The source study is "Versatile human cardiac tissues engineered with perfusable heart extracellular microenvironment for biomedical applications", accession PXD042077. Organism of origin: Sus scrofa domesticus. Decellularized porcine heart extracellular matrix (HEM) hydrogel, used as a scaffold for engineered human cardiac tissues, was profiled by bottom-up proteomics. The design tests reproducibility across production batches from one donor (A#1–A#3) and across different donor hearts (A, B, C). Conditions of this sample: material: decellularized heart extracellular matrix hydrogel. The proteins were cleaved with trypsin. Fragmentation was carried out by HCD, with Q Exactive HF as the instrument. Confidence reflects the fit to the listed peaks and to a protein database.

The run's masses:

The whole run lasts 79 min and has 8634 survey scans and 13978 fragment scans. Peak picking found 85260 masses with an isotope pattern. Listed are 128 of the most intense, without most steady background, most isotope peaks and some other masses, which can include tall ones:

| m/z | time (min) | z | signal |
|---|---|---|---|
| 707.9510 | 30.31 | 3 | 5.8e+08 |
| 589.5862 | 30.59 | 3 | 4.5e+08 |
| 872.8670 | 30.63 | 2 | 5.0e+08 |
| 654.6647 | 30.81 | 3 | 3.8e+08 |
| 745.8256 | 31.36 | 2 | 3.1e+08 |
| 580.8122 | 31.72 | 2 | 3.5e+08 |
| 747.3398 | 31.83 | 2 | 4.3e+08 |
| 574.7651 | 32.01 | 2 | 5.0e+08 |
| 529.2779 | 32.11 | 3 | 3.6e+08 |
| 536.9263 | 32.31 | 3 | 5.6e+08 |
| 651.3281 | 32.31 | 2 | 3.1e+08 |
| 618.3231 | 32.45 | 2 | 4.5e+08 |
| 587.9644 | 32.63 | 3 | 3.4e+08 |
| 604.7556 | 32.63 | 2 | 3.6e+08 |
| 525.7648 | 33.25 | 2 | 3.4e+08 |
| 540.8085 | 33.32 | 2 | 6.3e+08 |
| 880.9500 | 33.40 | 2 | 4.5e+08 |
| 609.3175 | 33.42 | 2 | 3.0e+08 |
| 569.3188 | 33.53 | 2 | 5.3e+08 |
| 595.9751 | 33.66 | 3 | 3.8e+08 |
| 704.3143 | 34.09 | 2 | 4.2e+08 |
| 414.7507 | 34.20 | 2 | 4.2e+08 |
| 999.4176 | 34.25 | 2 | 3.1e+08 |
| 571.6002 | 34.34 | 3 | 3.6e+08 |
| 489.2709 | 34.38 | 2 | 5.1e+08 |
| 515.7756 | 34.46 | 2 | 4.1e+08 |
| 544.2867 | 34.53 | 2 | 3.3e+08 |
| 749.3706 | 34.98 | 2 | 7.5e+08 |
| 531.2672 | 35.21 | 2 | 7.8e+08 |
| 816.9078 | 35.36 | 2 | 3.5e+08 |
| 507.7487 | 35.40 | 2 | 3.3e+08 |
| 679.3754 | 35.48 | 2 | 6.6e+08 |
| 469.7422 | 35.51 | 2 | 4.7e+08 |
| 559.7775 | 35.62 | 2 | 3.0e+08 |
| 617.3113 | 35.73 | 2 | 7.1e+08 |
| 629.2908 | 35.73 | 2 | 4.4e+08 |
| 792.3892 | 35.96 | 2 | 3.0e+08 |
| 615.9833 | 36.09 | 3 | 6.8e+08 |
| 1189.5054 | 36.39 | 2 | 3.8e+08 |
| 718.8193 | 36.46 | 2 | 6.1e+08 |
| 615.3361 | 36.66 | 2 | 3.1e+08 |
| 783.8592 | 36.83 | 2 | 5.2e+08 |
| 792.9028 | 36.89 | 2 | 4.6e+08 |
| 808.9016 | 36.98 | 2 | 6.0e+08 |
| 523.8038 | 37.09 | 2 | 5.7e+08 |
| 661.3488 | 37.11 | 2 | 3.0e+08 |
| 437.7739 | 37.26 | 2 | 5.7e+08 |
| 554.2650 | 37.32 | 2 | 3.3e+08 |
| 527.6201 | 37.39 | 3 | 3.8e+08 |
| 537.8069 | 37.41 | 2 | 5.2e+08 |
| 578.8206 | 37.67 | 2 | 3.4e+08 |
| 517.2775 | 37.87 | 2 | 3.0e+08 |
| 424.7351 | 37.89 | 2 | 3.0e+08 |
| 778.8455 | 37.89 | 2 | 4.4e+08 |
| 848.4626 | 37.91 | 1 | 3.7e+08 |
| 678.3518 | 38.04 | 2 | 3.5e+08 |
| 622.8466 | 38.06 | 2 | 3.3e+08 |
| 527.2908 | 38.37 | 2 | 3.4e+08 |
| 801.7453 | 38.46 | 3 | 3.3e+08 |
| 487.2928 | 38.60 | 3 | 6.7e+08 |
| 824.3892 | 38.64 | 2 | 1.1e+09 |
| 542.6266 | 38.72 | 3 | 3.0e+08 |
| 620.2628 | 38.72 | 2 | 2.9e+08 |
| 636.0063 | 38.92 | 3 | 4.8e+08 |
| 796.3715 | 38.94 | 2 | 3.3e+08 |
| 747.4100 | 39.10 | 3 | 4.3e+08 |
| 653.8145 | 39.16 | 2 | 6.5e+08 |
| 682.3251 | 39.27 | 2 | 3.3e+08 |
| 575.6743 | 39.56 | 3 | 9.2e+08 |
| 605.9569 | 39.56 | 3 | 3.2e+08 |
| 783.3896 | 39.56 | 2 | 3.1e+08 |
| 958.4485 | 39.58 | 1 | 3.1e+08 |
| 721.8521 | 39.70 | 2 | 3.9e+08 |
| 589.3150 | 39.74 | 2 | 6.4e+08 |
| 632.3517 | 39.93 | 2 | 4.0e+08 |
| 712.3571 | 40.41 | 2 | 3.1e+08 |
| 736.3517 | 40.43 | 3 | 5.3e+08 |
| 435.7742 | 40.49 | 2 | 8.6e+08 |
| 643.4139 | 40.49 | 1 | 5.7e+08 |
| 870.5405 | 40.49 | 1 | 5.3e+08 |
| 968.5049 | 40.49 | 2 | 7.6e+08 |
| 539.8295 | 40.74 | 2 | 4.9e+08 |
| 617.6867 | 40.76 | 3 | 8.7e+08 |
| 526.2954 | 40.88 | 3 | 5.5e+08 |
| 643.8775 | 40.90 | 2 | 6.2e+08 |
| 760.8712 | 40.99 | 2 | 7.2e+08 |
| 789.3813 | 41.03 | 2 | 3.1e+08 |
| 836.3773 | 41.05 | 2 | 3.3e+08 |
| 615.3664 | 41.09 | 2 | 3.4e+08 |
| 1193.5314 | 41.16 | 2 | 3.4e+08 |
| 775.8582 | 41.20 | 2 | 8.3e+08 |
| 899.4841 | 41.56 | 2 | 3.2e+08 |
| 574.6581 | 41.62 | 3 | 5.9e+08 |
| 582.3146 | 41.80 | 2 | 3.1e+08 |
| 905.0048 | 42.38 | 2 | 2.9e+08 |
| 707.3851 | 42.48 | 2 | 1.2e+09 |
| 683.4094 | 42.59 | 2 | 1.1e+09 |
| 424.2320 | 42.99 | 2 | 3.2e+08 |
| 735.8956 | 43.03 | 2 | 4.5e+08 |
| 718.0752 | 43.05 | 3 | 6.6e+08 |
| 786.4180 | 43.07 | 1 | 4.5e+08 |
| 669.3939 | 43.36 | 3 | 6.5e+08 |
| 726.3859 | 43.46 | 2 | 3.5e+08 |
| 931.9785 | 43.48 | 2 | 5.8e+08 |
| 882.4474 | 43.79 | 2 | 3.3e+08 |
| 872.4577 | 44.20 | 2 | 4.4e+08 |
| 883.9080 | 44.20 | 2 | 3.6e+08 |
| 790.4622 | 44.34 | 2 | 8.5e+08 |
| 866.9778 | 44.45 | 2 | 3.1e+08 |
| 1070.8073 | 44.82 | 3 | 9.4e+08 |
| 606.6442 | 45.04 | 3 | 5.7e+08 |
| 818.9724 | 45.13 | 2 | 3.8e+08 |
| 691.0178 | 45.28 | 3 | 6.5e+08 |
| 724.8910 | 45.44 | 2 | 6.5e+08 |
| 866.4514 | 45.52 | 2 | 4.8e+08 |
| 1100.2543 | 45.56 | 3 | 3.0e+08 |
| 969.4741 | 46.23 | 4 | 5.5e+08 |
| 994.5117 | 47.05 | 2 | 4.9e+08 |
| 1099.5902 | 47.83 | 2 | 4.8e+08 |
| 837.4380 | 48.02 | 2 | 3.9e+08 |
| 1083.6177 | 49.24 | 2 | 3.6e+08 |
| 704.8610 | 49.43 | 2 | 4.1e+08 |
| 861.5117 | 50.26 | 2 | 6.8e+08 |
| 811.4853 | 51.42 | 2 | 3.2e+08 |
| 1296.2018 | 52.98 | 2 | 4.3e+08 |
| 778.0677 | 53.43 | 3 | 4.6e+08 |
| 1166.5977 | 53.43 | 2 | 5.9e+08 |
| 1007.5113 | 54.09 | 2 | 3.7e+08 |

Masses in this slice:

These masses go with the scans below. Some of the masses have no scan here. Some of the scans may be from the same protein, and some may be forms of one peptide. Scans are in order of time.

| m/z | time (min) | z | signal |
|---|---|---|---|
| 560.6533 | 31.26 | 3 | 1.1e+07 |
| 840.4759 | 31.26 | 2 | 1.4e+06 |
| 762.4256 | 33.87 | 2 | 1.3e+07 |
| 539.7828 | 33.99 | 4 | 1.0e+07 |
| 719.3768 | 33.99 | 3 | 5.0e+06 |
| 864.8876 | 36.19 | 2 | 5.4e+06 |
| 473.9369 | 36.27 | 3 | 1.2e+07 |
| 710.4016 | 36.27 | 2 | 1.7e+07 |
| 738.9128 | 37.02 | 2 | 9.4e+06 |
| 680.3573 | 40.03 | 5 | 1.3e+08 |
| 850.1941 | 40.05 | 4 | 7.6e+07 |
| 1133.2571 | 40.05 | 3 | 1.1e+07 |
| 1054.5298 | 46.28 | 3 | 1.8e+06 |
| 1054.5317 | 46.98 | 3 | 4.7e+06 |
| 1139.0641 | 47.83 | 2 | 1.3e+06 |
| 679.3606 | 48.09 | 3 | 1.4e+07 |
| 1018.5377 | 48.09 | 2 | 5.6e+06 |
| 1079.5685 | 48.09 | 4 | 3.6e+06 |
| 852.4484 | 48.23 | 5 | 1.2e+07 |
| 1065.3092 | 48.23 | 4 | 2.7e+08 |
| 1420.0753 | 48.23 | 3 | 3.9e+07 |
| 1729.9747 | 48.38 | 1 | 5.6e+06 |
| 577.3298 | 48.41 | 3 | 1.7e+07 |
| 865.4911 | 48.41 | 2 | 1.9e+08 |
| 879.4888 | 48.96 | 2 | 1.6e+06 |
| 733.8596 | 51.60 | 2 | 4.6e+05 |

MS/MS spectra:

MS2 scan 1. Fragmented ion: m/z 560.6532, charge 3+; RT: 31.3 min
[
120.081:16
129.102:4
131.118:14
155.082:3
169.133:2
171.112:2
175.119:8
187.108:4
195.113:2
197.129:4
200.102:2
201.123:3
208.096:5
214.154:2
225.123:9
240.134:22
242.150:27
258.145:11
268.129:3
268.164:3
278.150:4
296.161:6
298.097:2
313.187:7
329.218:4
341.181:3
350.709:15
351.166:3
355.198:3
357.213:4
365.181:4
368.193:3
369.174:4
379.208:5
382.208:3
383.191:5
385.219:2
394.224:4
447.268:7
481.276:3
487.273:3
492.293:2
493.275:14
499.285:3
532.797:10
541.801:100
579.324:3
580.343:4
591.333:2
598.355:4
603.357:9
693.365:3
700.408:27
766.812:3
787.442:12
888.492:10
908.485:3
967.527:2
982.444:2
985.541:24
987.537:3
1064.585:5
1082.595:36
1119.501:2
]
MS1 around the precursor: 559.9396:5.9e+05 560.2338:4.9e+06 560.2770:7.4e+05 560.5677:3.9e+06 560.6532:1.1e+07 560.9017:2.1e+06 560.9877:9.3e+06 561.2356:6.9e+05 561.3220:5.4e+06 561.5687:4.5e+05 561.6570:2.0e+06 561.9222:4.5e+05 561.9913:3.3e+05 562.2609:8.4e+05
Proposed sequence: LQASVVPPTSPGVSGKR
Probability: 99%
Could also be: none close
Protein: Collagen alpha-3(VI) chain (COL6A3, A0A8D0XST9)
Explained peaks:
175.119,y1
447.268,y4
603.357,y6
700.408,y7
350.709,y7(2+)
787.442,y8
394.224,y8(2+)
888.492,y9
985.541,y10
493.275,y10(2+)
1082.595,y11
541.801,y11(2+)
591.333,y12(2+)
242.150,b2
313.187,b3
499.285,b5
598.355,b6
385.219,y8-H2O(2+)
967.527,y10-H2O
1064.585,y11-H2O
532.797,y11-H2O(2+)
225.123,b2-NH3
296.161,b3-NH3
382.208,b4-H2O
383.191,b4-NH3
481.276,b5-H2O
580.343,b6-H2O
214.154,a2
155.082,int. PG
169.133,int. VP-CO
187.108,int. SV
195.113,int. PP
197.129,int. VP
200.102,int. QA
240.134,int. ASV-H2O
258.145,int. ASV
341.181,int. SPGV
357.213,int. ASVV
Probable second peptide in the scan: FDC[+57.0215]HHC[+57.0215]ENSLFGR (3+, m/z 560.23): y3 379.208, y4 492.293, y5 579.324, y6 693.365, y8 982.444, y9 1119.501

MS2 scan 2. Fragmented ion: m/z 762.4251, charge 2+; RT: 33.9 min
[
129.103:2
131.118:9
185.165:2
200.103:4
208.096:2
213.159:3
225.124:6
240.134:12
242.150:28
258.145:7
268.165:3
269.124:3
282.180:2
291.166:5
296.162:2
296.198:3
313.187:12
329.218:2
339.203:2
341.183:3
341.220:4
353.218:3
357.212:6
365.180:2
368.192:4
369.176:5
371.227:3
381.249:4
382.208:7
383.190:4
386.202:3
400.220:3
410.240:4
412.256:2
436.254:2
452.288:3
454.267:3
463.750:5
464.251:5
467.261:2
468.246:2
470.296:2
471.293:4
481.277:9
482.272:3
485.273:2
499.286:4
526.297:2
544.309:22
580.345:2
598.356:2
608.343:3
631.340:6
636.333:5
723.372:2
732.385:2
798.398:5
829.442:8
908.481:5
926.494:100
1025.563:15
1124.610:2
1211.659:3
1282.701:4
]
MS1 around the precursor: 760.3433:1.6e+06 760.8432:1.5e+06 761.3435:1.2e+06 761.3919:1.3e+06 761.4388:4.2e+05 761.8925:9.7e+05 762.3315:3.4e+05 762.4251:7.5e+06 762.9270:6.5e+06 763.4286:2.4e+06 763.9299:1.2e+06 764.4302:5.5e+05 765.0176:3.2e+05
Compared with scan 1, this peptide measures about 156.10 Da lighter. Recurring here: that scan's b2, b3, b5 and b6. Shifted by that mass: scan 1's y4 to 291.166 (y3 here), y7 to 544.309 (y6 here), y8 to 631.340 (y7 here), y9 to 732.385 (y8 here), y10 to 829.442 (y9 here).
Proposed sequence: LQASVVPPTSPGVSGK
Probability: 99%
Could also be: none close
Protein: Collagen alpha-3(VI) chain (COL6A3, A0A8D0XST9)
Explained peaks:
291.166,y3
544.309,y6
631.340,y7
732.385,y8
829.442,y9
926.494,y10
463.750,y10(2+)
1025.563,y11
1211.659,y13
1282.701,y14
242.150,b2
313.187,b3
400.220,b4
499.286,b5
598.356,b6
129.103,y1-H2O
526.297,y6-H2O
908.481,y10-H2O
225.124,b2-NH3
296.162,b3-NH3
382.208,b4-H2O
383.190,b4-NH3
481.277,b5-H2O
580.345,b6-H2O
471.293,a5
200.103,int. QA
240.134,int. ASV-H2O
258.145,int. ASV
296.198,int. VVP
341.183,int. SPGV
357.212,int. ASVV
386.202,int. QASV
464.251,y10(2+)+i

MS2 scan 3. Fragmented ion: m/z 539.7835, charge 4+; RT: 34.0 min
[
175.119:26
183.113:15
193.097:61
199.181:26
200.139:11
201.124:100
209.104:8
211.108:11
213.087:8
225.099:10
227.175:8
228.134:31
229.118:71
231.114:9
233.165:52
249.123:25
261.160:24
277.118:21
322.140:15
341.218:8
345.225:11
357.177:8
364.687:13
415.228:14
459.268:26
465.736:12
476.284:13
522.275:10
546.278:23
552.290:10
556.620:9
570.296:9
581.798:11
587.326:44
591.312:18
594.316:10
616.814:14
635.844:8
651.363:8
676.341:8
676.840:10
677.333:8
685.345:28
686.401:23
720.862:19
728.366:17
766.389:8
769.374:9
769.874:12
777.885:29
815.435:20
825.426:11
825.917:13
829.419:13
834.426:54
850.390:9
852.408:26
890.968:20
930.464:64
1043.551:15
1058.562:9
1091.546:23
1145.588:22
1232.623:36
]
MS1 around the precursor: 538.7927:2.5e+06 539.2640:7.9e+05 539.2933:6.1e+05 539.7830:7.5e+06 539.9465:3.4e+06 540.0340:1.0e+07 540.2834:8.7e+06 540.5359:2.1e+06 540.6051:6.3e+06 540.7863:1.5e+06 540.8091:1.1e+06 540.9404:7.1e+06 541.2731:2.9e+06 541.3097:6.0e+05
Proposed sequence: VEFLLNAHSSKDEVQNAVR
Probability: 99%
Could also be: none close
Protein: Collagen alpha-3(VI) chain (COL6A3, A0A8D0XST9)
Explained peaks:
175.119,y1
345.225,y3
459.268,y4
587.326,y5
686.401,y6
815.435,y7
930.464,y8
465.736,y8(2+)
1058.562,y9
1145.588,y10
1232.623,y11
616.814,y11(2+)
685.345,y12(2+)
720.862,y13(2+)
777.885,y14(2+)
834.426,y15(2+)
556.620,y15(3+)
890.968,y16(2+)
594.316,y16(3+)
229.118,b2
570.296,y5-NH3
676.341,y12-H2O(2+)
769.374,y14-NH3(2+)
825.426,y15-H2O(2+)
825.917,y15-NH3(2+)
211.108,b2-H2O
201.124,a2
199.181,int. LL-CO
200.139,int. LN-CO
209.104,int. AH
225.099,int. HS
227.175,int. LL
228.134,int. LN
233.165,int. FL-CO
249.123,int. EF-CO
261.160,int. FL
277.118,int. EF
341.218,int. LLN
357.177,int. EVQ
676.840,y12-H2O(2+)+i
769.874,y14-NH3(2+)+i

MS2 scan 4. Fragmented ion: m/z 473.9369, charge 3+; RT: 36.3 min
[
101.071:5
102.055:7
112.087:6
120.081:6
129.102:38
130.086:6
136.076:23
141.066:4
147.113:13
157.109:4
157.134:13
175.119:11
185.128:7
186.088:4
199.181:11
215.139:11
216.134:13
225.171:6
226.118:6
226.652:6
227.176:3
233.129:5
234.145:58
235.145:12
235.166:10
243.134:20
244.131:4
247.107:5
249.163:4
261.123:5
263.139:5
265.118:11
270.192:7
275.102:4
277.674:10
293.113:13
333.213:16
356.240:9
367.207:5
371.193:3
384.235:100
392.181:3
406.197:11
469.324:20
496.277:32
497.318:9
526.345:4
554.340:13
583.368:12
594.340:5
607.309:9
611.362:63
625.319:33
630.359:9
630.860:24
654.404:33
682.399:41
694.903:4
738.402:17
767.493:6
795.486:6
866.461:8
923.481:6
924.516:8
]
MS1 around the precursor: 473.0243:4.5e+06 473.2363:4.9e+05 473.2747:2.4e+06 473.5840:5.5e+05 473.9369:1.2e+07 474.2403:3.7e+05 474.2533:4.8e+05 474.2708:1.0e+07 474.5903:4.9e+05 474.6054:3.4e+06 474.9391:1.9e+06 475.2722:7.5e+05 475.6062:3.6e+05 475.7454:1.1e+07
Proposed sequence: RINIGGALEYVSK
Probability: 99%
Could also be: none close
Protein: Collagen alpha-3(VI) chain (COL6A3, A0A8D0XST9)
Explained peaks:
147.113,y1
234.145,y2
333.213,y3
496.277,y4
625.319,y5
738.402,y6
866.461,y8
923.481,y9
270.192,b2
384.235,b3
497.318,b4
249.163,b4(2+)
554.340,b5
277.674,b5(2+)
611.362,b6
682.399,b7
795.486,b8
924.516,b9
129.102,y1-H2O
130.086,y1-NH3
216.134,y2-H2O
607.309,y5-H2O
367.207,b3-NH3
594.340,b6-NH3
356.240,a3
469.324,a4
526.345,a5
583.368,a6
654.404,a7
767.493,a8
157.134,int. AL-CO
185.128,int. AL
186.088,int. GGA
215.139,int. LE-CO
235.145,int. YV-CO
243.134,int. LE
263.139,int. YV
265.118,int. EY-CO
275.102,int. EY-H2O
293.113,int. EY
371.193,int. GALE
392.181,int. EYV
406.197,int. LEY
102.055,imm(E)
112.087,imm(R-NH3)
136.076,imm(Y)

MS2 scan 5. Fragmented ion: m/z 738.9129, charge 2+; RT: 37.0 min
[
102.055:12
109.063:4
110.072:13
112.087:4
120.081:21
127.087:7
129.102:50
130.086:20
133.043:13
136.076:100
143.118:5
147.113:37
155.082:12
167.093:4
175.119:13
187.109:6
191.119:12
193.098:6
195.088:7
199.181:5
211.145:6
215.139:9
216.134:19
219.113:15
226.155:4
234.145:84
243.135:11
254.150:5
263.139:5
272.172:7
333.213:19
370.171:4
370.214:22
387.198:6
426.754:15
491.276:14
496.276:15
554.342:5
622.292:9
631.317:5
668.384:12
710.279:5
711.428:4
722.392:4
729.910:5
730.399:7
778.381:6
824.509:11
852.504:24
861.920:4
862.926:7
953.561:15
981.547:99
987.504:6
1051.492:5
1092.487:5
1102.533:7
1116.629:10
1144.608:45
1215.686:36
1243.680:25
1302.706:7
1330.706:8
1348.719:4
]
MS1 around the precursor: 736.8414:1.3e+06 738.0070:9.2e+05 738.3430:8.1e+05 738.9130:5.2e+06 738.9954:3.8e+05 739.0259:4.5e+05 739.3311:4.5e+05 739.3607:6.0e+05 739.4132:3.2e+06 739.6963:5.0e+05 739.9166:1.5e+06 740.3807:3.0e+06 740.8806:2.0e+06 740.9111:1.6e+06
Proposed sequence: [+57.0215]-RINIGGALEYVSK
Probability: 30%
Could also be: none close
Protein: Collagen alpha-3(VI) chain (COL6A3, A0A8D0XST9), if the peptide is right
Explained peaks:
147.113,y1
234.145,y2
333.213,y3
496.276,y4
554.342,b4
668.384,b6
370.214,b7(2+)
852.504,b8
426.754,b8(2+)
981.547,b9
491.276,b9(2+)
1144.608,b10
1243.680,b11
1330.706,b12
129.102,y1-H2O
130.086,y1-NH3
216.134,y2-H2O
722.392,b7-NH3
824.509,a8
1215.686,a11
729.910,precursor-H2O(2+)
730.399,precursor-NH3(2+)
187.109,int. VS
215.139,int. LE-CO
243.135,int. LE
263.139,int. YV
102.055,imm(E)
112.087,imm(R-NH3)
136.076,imm(Y)

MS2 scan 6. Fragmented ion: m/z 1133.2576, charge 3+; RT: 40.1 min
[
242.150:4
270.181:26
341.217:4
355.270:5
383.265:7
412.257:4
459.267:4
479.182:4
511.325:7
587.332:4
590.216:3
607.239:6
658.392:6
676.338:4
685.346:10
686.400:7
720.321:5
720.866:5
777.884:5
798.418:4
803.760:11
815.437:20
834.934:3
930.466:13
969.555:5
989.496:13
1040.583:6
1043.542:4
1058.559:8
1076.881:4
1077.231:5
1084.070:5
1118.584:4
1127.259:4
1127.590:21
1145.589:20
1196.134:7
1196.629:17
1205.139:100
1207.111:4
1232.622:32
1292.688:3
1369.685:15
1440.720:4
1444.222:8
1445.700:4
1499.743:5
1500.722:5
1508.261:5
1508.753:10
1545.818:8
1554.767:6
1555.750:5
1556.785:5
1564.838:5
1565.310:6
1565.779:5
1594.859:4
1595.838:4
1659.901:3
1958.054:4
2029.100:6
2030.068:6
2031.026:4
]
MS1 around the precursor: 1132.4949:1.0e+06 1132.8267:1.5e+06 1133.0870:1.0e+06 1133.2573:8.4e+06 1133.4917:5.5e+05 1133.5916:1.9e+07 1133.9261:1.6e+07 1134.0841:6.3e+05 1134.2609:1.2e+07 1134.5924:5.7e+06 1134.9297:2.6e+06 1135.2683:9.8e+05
Compared with scan 3, this peptide measures about 1241.65 Da heavier. Shared peaks include that scan's y7, y8, y9, y10, y11, y12(2+), y13(2+) and y14(2+).
Proposed sequence: VAVIQFSEDPRVEFLLNAHSSKDEVQNAVR
Probability: 99%
Could also be: none close
Protein: Collagen alpha-3(VI) chain (COL6A3, A0A8D0XST9)
Explained peaks:
459.267,y4
587.332,y5
686.400,y6
815.437,y7
930.466,y8
1058.559,y9
1145.589,y10
1232.622,y11
1369.685,y12
685.346,y12(2+)
1440.720,y13
720.866,y13(2+)
1554.767,y14
777.884,y14(2+)
1205.139,y21(2+)
1444.222,y25(2+)
1508.261,y26(2+)
270.181,b3
383.265,b4
511.325,b5
658.392,b6
989.496,b9
1958.054,b17
2029.100,b18
798.418,y7-NH3
676.338,y12-H2O(2+)
1196.134,y21-H2O(2+)
1196.629,y21-NH3(2+)
1499.743,y26-NH3(2+)
1118.584,b20-NH3(2+)
355.270,a4
1127.259,precursor-H2O(3+)
1127.590,precursor-NH3(3+)
242.150,int. IQ
341.217,int. VIQ
412.257,int. AVIQ
479.182,int. FSED
1508.753,y26(2+)+i

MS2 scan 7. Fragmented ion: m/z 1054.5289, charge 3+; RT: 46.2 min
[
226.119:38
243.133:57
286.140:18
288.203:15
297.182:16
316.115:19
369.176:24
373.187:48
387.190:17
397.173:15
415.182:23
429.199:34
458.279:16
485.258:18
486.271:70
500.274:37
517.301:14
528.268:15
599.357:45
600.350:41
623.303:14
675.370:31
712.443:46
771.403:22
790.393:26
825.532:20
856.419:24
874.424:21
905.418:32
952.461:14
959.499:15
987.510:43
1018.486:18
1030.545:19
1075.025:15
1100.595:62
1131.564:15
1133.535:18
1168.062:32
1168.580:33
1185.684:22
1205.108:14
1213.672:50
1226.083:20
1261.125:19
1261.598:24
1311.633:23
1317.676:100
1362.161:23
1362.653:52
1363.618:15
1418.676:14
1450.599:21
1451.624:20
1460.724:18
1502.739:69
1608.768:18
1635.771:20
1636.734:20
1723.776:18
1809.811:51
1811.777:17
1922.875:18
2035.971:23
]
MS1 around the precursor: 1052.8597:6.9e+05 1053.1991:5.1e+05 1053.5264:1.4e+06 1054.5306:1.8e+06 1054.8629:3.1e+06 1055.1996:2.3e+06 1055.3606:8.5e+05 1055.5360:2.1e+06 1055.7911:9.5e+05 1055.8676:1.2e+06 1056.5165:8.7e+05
Proposed sequence: IEEGVPQFLILISSGKSDDEVDDSAAE[+57.0215]LK
Probability: 60%
Could also be: IEEGVPQFLILISSGKSDDEVDDSAAELK[+57.0215] 10%
Too few site-determining ions to place the modification firmly.
Protein: Collagen alpha-3(VI) chain (COL6A3, A0A8D0XST9), if the peptide is right
Explained peaks, assuming the first:
517.301,y4
675.370,y6
790.393,y7
905.418,y8
1133.535,y10
1450.599,y13
1809.811,y17
1922.875,y18
2035.971,y19
1018.486,y19(2+)
1075.025,y20(2+)
1131.564,y21(2+)
1205.108,y22(2+)
1317.676,y24(2+)
243.133,b2
429.199,b4
528.268,b5
500.274,y4-NH3
387.190,y7-NH3(2+)
286.140,int. EGV
316.115,int. EEG
373.187,int. PQF
415.182,int. EEGV
486.271,int. PQFL
599.357,int. PQFLI
712.443,int. PQFLIL

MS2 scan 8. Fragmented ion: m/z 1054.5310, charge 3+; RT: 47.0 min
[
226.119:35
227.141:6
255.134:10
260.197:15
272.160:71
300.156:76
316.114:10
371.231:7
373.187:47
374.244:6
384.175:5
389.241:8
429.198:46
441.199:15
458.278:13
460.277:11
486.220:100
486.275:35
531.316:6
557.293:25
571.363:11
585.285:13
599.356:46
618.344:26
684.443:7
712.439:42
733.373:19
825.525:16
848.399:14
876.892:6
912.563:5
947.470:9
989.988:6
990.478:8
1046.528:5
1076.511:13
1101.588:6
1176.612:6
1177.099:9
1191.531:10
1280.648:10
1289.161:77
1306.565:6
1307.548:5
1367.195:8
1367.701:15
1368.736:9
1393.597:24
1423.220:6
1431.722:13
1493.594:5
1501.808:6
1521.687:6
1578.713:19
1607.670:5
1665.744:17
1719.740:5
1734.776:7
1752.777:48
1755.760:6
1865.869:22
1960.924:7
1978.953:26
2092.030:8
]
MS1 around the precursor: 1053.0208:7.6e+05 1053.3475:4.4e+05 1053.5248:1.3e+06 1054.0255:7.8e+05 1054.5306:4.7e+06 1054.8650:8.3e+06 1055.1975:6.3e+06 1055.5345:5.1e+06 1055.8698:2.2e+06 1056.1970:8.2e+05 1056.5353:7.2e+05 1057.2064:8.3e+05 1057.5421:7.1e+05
Proposed sequence: [+57.0215]-IEEGVPQFLILISSGKSDDEVDDSAAELK
Probability: 70%
Could also be: none close
Protein: Collagen alpha-3(VI) chain (COL6A3, A0A8D0XST9), if the peptide is right
Explained peaks:
260.197,y2
389.241,y3
460.277,y4
531.316,y5
618.344,y6
733.373,y7
848.399,y8
947.470,y9
1076.511,y10
1191.531,y11
1306.565,y12
1393.597,y13
1521.687,y14
1578.713,y15
1665.744,y16
1752.777,y17
876.892,y17(2+)
1865.869,y18
1978.953,y19
2092.030,y20
1046.528,y20(2+)
1289.161,y24(2+)
1367.195,y26(2+)
1431.722,y27(2+)
300.156,b2
429.198,b3
486.220,b4
585.285,b5
371.231,y3-H2O
1734.776,y17-H2O
1960.924,y19-H2O
1280.648,y24-NH3(2+)
272.160,a2
557.293,a5
226.119,int. PQ
316.114,int. EEG
373.187,int. PQF
374.244,int. FLI
486.275,int. PQFL
599.356,int. PQFLI
712.439,int. PQFLIL
1367.701,y26(2+)+i

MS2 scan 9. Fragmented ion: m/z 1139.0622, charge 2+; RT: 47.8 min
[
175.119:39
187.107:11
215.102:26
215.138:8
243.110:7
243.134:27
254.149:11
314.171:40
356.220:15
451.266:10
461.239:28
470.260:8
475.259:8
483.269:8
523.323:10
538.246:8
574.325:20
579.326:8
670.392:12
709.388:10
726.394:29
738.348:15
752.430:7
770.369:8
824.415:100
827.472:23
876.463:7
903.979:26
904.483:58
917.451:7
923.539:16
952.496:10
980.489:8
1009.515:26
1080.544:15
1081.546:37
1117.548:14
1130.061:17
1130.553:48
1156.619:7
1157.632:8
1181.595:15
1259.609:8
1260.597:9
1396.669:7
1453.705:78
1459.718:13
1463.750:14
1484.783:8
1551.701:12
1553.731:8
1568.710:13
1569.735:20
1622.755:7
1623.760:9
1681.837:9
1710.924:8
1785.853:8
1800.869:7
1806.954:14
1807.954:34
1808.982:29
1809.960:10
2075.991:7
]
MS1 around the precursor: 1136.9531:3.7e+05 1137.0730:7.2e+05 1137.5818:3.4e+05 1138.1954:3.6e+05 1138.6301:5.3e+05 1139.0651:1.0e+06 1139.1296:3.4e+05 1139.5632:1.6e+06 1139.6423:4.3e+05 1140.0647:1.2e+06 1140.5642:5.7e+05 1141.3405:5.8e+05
Proposed sequence: not identified

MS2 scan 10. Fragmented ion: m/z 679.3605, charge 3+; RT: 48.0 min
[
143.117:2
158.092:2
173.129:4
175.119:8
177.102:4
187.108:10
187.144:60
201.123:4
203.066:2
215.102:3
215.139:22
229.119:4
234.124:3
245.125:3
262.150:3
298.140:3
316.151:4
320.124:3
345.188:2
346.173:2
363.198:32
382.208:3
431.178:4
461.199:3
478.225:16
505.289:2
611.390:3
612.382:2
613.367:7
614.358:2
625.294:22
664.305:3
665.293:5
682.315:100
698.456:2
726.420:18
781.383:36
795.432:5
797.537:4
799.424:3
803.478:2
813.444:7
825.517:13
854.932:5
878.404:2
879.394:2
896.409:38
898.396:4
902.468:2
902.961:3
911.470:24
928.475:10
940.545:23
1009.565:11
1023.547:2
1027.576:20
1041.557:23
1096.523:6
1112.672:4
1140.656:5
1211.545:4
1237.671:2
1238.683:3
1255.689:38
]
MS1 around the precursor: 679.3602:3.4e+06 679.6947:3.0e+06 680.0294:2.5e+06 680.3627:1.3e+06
Proposed sequence: TLIERLVDSLDVGFDTSR
Probability: 99%
Could also be: none close
Protein: Collagen alpha-3(VI) chain (COL6A3, A0A8D0XST9)
Explained peaks:
175.119,y1
262.150,y2
363.198,y3
478.225,y4
625.294,y5
682.315,y6
781.383,y7
896.409,y8
1096.523,y10
1211.545,y11
854.932,y15(2+)
911.470,y16(2+)
215.139,b2
613.367,b5
825.517,b7
940.545,b8
1027.576,b9
1140.656,b10
1255.689,b11
158.092,y1-NH3
245.125,y2-NH3
345.188,y3-H2O
346.173,y3-NH3
461.199,y4-NH3
664.305,y6-H2O
665.293,y6-NH3
878.404,y8-H2O
902.468,y16-H2O(2+)
902.961,y16-NH3(2+)
1009.565,b9-H2O
505.289,b9-H2O(2+)
1237.671,b11-H2O
187.144,a2
1112.672,a10
173.129,int. SL-CO
187.108,int. VD-CO
201.123,int. SL
203.066,int. DS
215.102,int. VD
229.119,int. LD
298.140,int. DSL-H2O
316.151,int. DSL
320.124,int. GFD
431.178,int. DSLD
1238.683,b11-H2O+i

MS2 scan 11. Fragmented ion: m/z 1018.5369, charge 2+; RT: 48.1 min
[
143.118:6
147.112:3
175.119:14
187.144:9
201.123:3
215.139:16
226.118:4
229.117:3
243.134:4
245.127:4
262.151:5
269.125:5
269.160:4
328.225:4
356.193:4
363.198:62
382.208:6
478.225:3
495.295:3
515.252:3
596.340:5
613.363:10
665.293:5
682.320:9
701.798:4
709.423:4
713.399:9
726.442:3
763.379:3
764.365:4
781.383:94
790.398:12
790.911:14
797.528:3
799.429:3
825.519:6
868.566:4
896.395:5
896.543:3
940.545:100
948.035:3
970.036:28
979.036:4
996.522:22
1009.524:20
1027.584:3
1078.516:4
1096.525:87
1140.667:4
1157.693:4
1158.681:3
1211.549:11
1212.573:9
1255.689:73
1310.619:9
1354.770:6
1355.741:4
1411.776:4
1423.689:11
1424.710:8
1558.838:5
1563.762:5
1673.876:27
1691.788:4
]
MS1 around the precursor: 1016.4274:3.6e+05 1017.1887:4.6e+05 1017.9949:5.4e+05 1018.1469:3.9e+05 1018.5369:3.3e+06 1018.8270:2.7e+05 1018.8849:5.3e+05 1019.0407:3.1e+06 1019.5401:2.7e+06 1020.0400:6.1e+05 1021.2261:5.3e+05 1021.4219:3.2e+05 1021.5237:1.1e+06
The same neutral mass as scan 10, at another charge and at about the same time. Recurring here: that scan's y1, y2, y3, y4, y6, y7, y10 and y11.
Proposed sequence: TLIERLVDSLDVGFDTSR
Probability: 99%
Could also be: none close
Protein: Collagen alpha-3(VI) chain (COL6A3, A0A8D0XST9)
Explained peaks:
175.119,y1
262.151,y2
363.198,y3
478.225,y4
682.320,y6
781.383,y7
1096.525,y10
1211.549,y11
1310.619,y12
1423.689,y13
790.398,y14(2+)
215.139,b2
328.225,b3
613.363,b5
726.442,b6
825.519,b7
940.545,b8
1027.584,b9
1140.667,b10
1255.689,b11
1354.770,b12
1411.776,b13
1558.838,b14
1673.876,b15
245.127,y2-NH3
665.293,y6-NH3
763.379,y7-H2O
764.365,y7-NH3
1078.516,y10-H2O
596.340,b5-NH3
709.423,b6-NH3
187.144,a2
797.528,a7
1009.524,precursor-H2O(2+)
201.123,int. SL
229.117,int. LD
243.134,int. IE

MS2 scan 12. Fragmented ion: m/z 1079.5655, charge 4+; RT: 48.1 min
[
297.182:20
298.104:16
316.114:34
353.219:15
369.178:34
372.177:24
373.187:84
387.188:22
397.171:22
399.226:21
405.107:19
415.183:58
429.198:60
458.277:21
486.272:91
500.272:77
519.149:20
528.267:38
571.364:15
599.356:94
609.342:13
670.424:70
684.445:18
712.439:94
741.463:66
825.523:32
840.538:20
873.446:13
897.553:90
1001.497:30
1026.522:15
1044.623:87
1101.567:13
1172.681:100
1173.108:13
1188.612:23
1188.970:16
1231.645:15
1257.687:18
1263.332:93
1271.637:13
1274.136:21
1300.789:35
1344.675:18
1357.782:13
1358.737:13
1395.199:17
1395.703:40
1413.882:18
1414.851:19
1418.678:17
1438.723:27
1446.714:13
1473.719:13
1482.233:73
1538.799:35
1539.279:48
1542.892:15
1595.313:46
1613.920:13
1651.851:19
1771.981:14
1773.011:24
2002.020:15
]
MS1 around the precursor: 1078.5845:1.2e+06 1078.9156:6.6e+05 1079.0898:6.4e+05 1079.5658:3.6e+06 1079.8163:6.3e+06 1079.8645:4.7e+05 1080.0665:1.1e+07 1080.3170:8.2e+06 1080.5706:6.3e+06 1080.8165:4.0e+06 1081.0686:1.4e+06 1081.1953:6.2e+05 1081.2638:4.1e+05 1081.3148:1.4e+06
Proposed sequence: IEEGVPQFLILISSGK[+57.0215]SDDEVDDSAAELKQFGVAPLTIAR
Probability: 60%
Could also be: none close
Protein: Collagen alpha-3(VI) chain (COL6A3, A0A8D0XST9), if the peptide is right
Explained peaks:
670.424,y6
741.463,y7
840.538,y8
897.553,y9
1044.623,y10
1172.681,y11
1300.789,y12
1413.882,y13
1542.892,y14
1613.920,y15
1771.981,y17
1173.108,y22(2+)
1274.136,y24(2+)
1395.199,y26(2+)
1438.723,y27(2+)
1482.233,y28(2+)
1538.799,y29(2+)
1595.313,y30(2+)
1651.851,y31(2+)
1101.567,y31(3+)
1263.332,y35(3+)
372.177,b3
429.198,b4
528.267,b5
1473.719,y28-NH3(2+)
500.272,a5
298.104,int. EEG-H2O
316.114,int. EEG
373.187,int. PQF
415.183,int. EEGV
486.272,int. PQFL
599.356,int. PQFLI
712.439,int. PQFLIL
1395.703,y26(2+)+i

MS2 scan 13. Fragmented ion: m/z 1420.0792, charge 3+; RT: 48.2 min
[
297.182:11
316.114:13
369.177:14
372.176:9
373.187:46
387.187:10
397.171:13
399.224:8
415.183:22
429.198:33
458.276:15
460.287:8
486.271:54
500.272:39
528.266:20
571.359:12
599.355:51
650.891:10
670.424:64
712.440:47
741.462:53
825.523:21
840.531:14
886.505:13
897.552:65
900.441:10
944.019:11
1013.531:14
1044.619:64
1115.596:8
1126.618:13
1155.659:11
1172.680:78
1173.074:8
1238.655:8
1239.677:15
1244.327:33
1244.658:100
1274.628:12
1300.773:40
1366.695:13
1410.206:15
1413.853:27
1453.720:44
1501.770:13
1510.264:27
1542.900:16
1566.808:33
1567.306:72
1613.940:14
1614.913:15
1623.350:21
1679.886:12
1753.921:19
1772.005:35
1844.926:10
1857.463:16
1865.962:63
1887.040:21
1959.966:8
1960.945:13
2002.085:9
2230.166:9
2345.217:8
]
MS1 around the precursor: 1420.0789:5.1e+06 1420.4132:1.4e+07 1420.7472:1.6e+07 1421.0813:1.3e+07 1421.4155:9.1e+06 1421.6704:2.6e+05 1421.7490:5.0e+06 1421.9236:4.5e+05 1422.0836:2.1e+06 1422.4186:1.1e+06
Proposed sequence: IEEGVPQFLILISSGKSDDEVDDSAAELKQFGVAPLTIAR
Probability: 99%
Could also be: none close
Protein: Collagen alpha-3(VI) chain (COL6A3, A0A8D0XST9)
Explained peaks:
460.287,y4
670.424,y6
741.462,y7
840.531,y8
897.552,y9
1044.619,y10
1172.680,y11
1300.773,y12
650.891,y12(2+)
1413.853,y13
1542.900,y14
1613.940,y15
1772.005,y17
886.505,y17(2+)
1887.040,y18
944.019,y18(2+)
2230.166,y21
1115.596,y21(2+)
2345.217,y22
1366.695,y26(2+)
1410.206,y27(2+)
1453.720,y28(2+)
1510.264,y29(2+)
1566.808,y30(2+)
1623.350,y31(2+)
1679.886,y32(2+)
372.176,b3
429.198,b4
528.266,b5
900.441,b8
1013.531,b9
1126.618,b10
1155.659,y11-NH3
1857.463,y35-NH3(2+)
500.272,a5
316.114,int. EEG
373.187,int. PQF
415.183,int. EEGV
486.271,int. PQFL
599.355,int. PQFLI
712.440,int. PQFLIL
1567.306,y30(2+)+i

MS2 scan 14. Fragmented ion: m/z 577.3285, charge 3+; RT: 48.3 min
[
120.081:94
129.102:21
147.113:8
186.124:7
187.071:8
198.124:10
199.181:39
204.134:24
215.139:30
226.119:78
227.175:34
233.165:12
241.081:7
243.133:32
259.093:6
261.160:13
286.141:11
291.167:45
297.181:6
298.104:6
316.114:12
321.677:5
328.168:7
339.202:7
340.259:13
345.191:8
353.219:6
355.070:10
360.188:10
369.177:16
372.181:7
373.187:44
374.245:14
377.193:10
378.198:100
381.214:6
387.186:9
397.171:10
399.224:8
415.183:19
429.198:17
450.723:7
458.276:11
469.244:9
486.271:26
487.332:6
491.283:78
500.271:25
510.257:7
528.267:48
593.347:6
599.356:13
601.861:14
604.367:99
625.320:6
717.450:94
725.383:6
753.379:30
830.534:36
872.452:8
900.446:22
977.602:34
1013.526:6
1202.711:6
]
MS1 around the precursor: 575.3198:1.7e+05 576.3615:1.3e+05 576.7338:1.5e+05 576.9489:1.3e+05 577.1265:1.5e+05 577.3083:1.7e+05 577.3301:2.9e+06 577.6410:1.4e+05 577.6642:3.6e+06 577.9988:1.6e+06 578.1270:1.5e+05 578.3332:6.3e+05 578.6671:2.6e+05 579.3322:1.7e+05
Relative to scan 13, this peptide measures about 2528.25 Da lighter. The peaks in common include scan 13's b3, b4, b5, b8 and b9.
Proposed sequence: IEEGVPQFLILISSGK
Probability: 99%
Could also be: none close
Protein: Collagen alpha-3(VI) chain (COL6A3, A0A8D0XST9)
Explained peaks:
147.113,y1
204.134,y2
291.167,y3
378.198,y4
491.283,y5
604.367,y6
717.450,y7
830.534,y8
977.602,y9
1202.711,y11
601.861,y11(2+)
243.133,b2
372.181,b3
429.198,b4
528.267,b5
625.320,b6
753.379,b7
900.446,b8
1013.526,b9
129.102,y1-H2O
186.124,y2-H2O
360.188,y4-H2O
593.347,y11-NH3(2+)
510.257,b5-H2O
215.139,a2
500.271,a5
725.383,a7
872.452,a8
187.071,int. EG
198.124,int. PQ-CO
199.181,int. LI-CO
226.119,int. PQ
227.175,int. LI
233.165,int. FL-CO
241.081,int. EE-H2O
259.093,int. EE
261.160,int. FL
286.141,int. EGV
298.104,int. EEG-H2O
316.114,int. EEG
340.259,int. LIL
373.187,int. PQF
374.245,int. FLI
415.183,int. EEGV
486.271,int. PQFL
487.332,int. FLIL
599.356,int. PQFLI
120.081,imm(F)

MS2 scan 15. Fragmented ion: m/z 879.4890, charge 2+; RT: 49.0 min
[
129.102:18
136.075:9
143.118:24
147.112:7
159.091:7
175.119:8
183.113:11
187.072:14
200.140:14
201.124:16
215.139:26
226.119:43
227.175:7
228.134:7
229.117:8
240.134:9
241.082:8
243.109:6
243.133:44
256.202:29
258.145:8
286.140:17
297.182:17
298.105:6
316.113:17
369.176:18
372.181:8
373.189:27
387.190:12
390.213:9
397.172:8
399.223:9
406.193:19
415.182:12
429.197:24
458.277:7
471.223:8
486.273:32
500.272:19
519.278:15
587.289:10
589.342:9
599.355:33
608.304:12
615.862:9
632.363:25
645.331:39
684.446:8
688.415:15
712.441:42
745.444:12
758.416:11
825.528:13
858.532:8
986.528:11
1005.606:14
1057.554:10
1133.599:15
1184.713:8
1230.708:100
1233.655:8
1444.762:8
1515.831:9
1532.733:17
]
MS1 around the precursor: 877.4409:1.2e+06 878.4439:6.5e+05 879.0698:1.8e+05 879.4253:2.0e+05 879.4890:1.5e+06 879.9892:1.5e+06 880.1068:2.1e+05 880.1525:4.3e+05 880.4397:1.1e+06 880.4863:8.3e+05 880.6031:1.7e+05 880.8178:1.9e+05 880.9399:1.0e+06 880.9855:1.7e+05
Proposed sequence: IEEGVPQFLILIS[+27.9949]SGK
Probability: 45%
Could also be: IEEGVPQFLILISS[+27.9949]GK 45%
Too few site-determining ions to place the modification firmly.
Protein: Collagen alpha-3(VI) chain (COL6A3, A0A8D0XST9)
Explained peaks, assuming the first:
147.112,y1
406.193,y4
519.278,y5
632.363,y6
745.444,y7
858.532,y8
1005.606,y9
1230.708,y11
615.862,y11(2+)
1515.831,y14
758.416,y14(2+)
243.133,b2
372.181,b3
429.197,b4
129.102,y1-H2O
215.139,a2
286.140,int. EGV
298.105,int. EEG-H2O
316.113,int. EEG
373.189,int. PQF
415.182,int. EEGV
486.273,int. PQFL
599.355,int. PQFLI
712.441,int. PQFLIL

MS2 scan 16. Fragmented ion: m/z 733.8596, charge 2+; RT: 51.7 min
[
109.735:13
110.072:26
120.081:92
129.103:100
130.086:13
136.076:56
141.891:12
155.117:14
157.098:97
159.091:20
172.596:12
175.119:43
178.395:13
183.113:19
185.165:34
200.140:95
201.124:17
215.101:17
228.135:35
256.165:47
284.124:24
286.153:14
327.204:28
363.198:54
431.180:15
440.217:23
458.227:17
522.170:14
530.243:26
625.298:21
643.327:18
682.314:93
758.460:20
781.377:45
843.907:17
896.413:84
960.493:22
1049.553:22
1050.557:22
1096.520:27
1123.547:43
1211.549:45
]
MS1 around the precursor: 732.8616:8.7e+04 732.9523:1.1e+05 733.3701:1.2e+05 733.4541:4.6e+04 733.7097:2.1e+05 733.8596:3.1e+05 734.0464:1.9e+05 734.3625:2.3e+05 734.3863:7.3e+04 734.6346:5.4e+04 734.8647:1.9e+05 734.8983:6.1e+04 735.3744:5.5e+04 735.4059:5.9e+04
Against scan 11, the neutral mass is about 569.35 Da lighter. Shared peaks include scan 11's y1, y3, y6, y7, y10 and y11. Moved by the same mass: that scan's b7 to 256.165 (b2 here), b9 to 458.227 (b4 here).
Proposed sequence: [+43.0058]-LVDSLDVGFDTSR
Probability: 85%
Could also be: none close
Protein: Collagen alpha-3(VI) chain (COL6A3, A0A8D0XST9)
Explained peaks:
175.119,y1
363.198,y3
625.298,y5
682.314,y6
781.377,y7
896.413,y8
1096.520,y10
1211.549,y11
157.098,b1
256.165,b2
458.227,b4
440.217,b4-H2O
129.103,a1
183.113,int. SL-H2O
201.124,int. SL
215.101,int. VD
120.081,imm(F)

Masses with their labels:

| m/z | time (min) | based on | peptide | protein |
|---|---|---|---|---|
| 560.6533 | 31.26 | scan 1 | LQASVVPPTSPGVSGKR | COL6A3 |
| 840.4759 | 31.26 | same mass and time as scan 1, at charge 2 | LQASVVPPTSPGVSGKR | COL6A3 |
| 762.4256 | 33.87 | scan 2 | LQASVVPPTSPGVSGK | COL6A3 |
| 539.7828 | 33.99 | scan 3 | VEFLLNAHSSKDEVQNAVR | COL6A3 |
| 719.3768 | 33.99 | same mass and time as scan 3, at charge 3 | VEFLLNAHSSKDEVQNAVR | COL6A3 |
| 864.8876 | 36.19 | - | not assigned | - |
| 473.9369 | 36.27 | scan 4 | RINIGGALEYVSK | COL6A3 |
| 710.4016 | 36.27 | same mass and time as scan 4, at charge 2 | RINIGGALEYVSK | COL6A3 |
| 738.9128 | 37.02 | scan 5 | [+57.0215]-RINIGGALEYVSK (only a guess) | COL6A3, if the peptide is right |
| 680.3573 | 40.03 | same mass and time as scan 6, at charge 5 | VAVIQFSEDPRVEFLLNAHSSKDEVQNAVR | COL6A3 |
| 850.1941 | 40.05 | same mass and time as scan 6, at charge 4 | VAVIQFSEDPRVEFLLNAHSSKDEVQNAVR | COL6A3 |
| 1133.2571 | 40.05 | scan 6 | VAVIQFSEDPRVEFLLNAHSSKDEVQNAVR | COL6A3 |
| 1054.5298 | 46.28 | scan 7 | IEEGVPQFLILISSGKSDDEVDDSAAE[+57.0215]LK (uncertain) | COL6A3, if the peptide is right |
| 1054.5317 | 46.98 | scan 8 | [+57.0215]-IEEGVPQFLILISSGKSDDEVDDSAAELK (uncertain) | COL6A3, if the peptide is right |
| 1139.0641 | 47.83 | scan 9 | not assigned | - |
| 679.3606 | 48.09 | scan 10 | TLIERLVDSLDVGFDTSR | COL6A3 |
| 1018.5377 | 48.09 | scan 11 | TLIERLVDSLDVGFDTSR | COL6A3 |
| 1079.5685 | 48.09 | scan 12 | IEEGVPQFLILISSGK[+57.0215]SDDEVDDSAAELKQFGVAPLTIAR (uncertain) | COL6A3, if the peptide is right |
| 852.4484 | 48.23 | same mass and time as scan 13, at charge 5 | IEEGVPQFLILISSGKSDDEVDDSAAELKQFGVAPLTIAR | COL6A3 |
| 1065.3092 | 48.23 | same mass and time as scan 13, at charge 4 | IEEGVPQFLILISSGKSDDEVDDSAAELKQFGVAPLTIAR | COL6A3 |
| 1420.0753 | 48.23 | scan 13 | IEEGVPQFLILISSGKSDDEVDDSAAELKQFGVAPLTIAR | COL6A3 |
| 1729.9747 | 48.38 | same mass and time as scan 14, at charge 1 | IEEGVPQFLILISSGK | COL6A3 |
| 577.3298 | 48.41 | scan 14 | IEEGVPQFLILISSGK | COL6A3 |
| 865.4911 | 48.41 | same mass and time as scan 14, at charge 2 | IEEGVPQFLILISSGK | COL6A3 |
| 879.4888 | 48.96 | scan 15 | IEEGVPQFLILIS[+27.9949]SGK (site uncertain) | COL6A3 |
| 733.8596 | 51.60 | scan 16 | [+43.0058]-LVDSLDVGFDTSR | COL6A3 |

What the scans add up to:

- Scans 1, 2, 3, 4, 6, 10, 11, 13, 14, 15 and 16: 9 peptides of Collagen alpha-3(VI) chain (COL6A3, A0A8D0XST9). These scans cover residues 1215-1231, 1252-1299, 1308-1320 and 1331-1370 of its 3191 residues. Scans 5, 7, 8 and 12 may belong here too.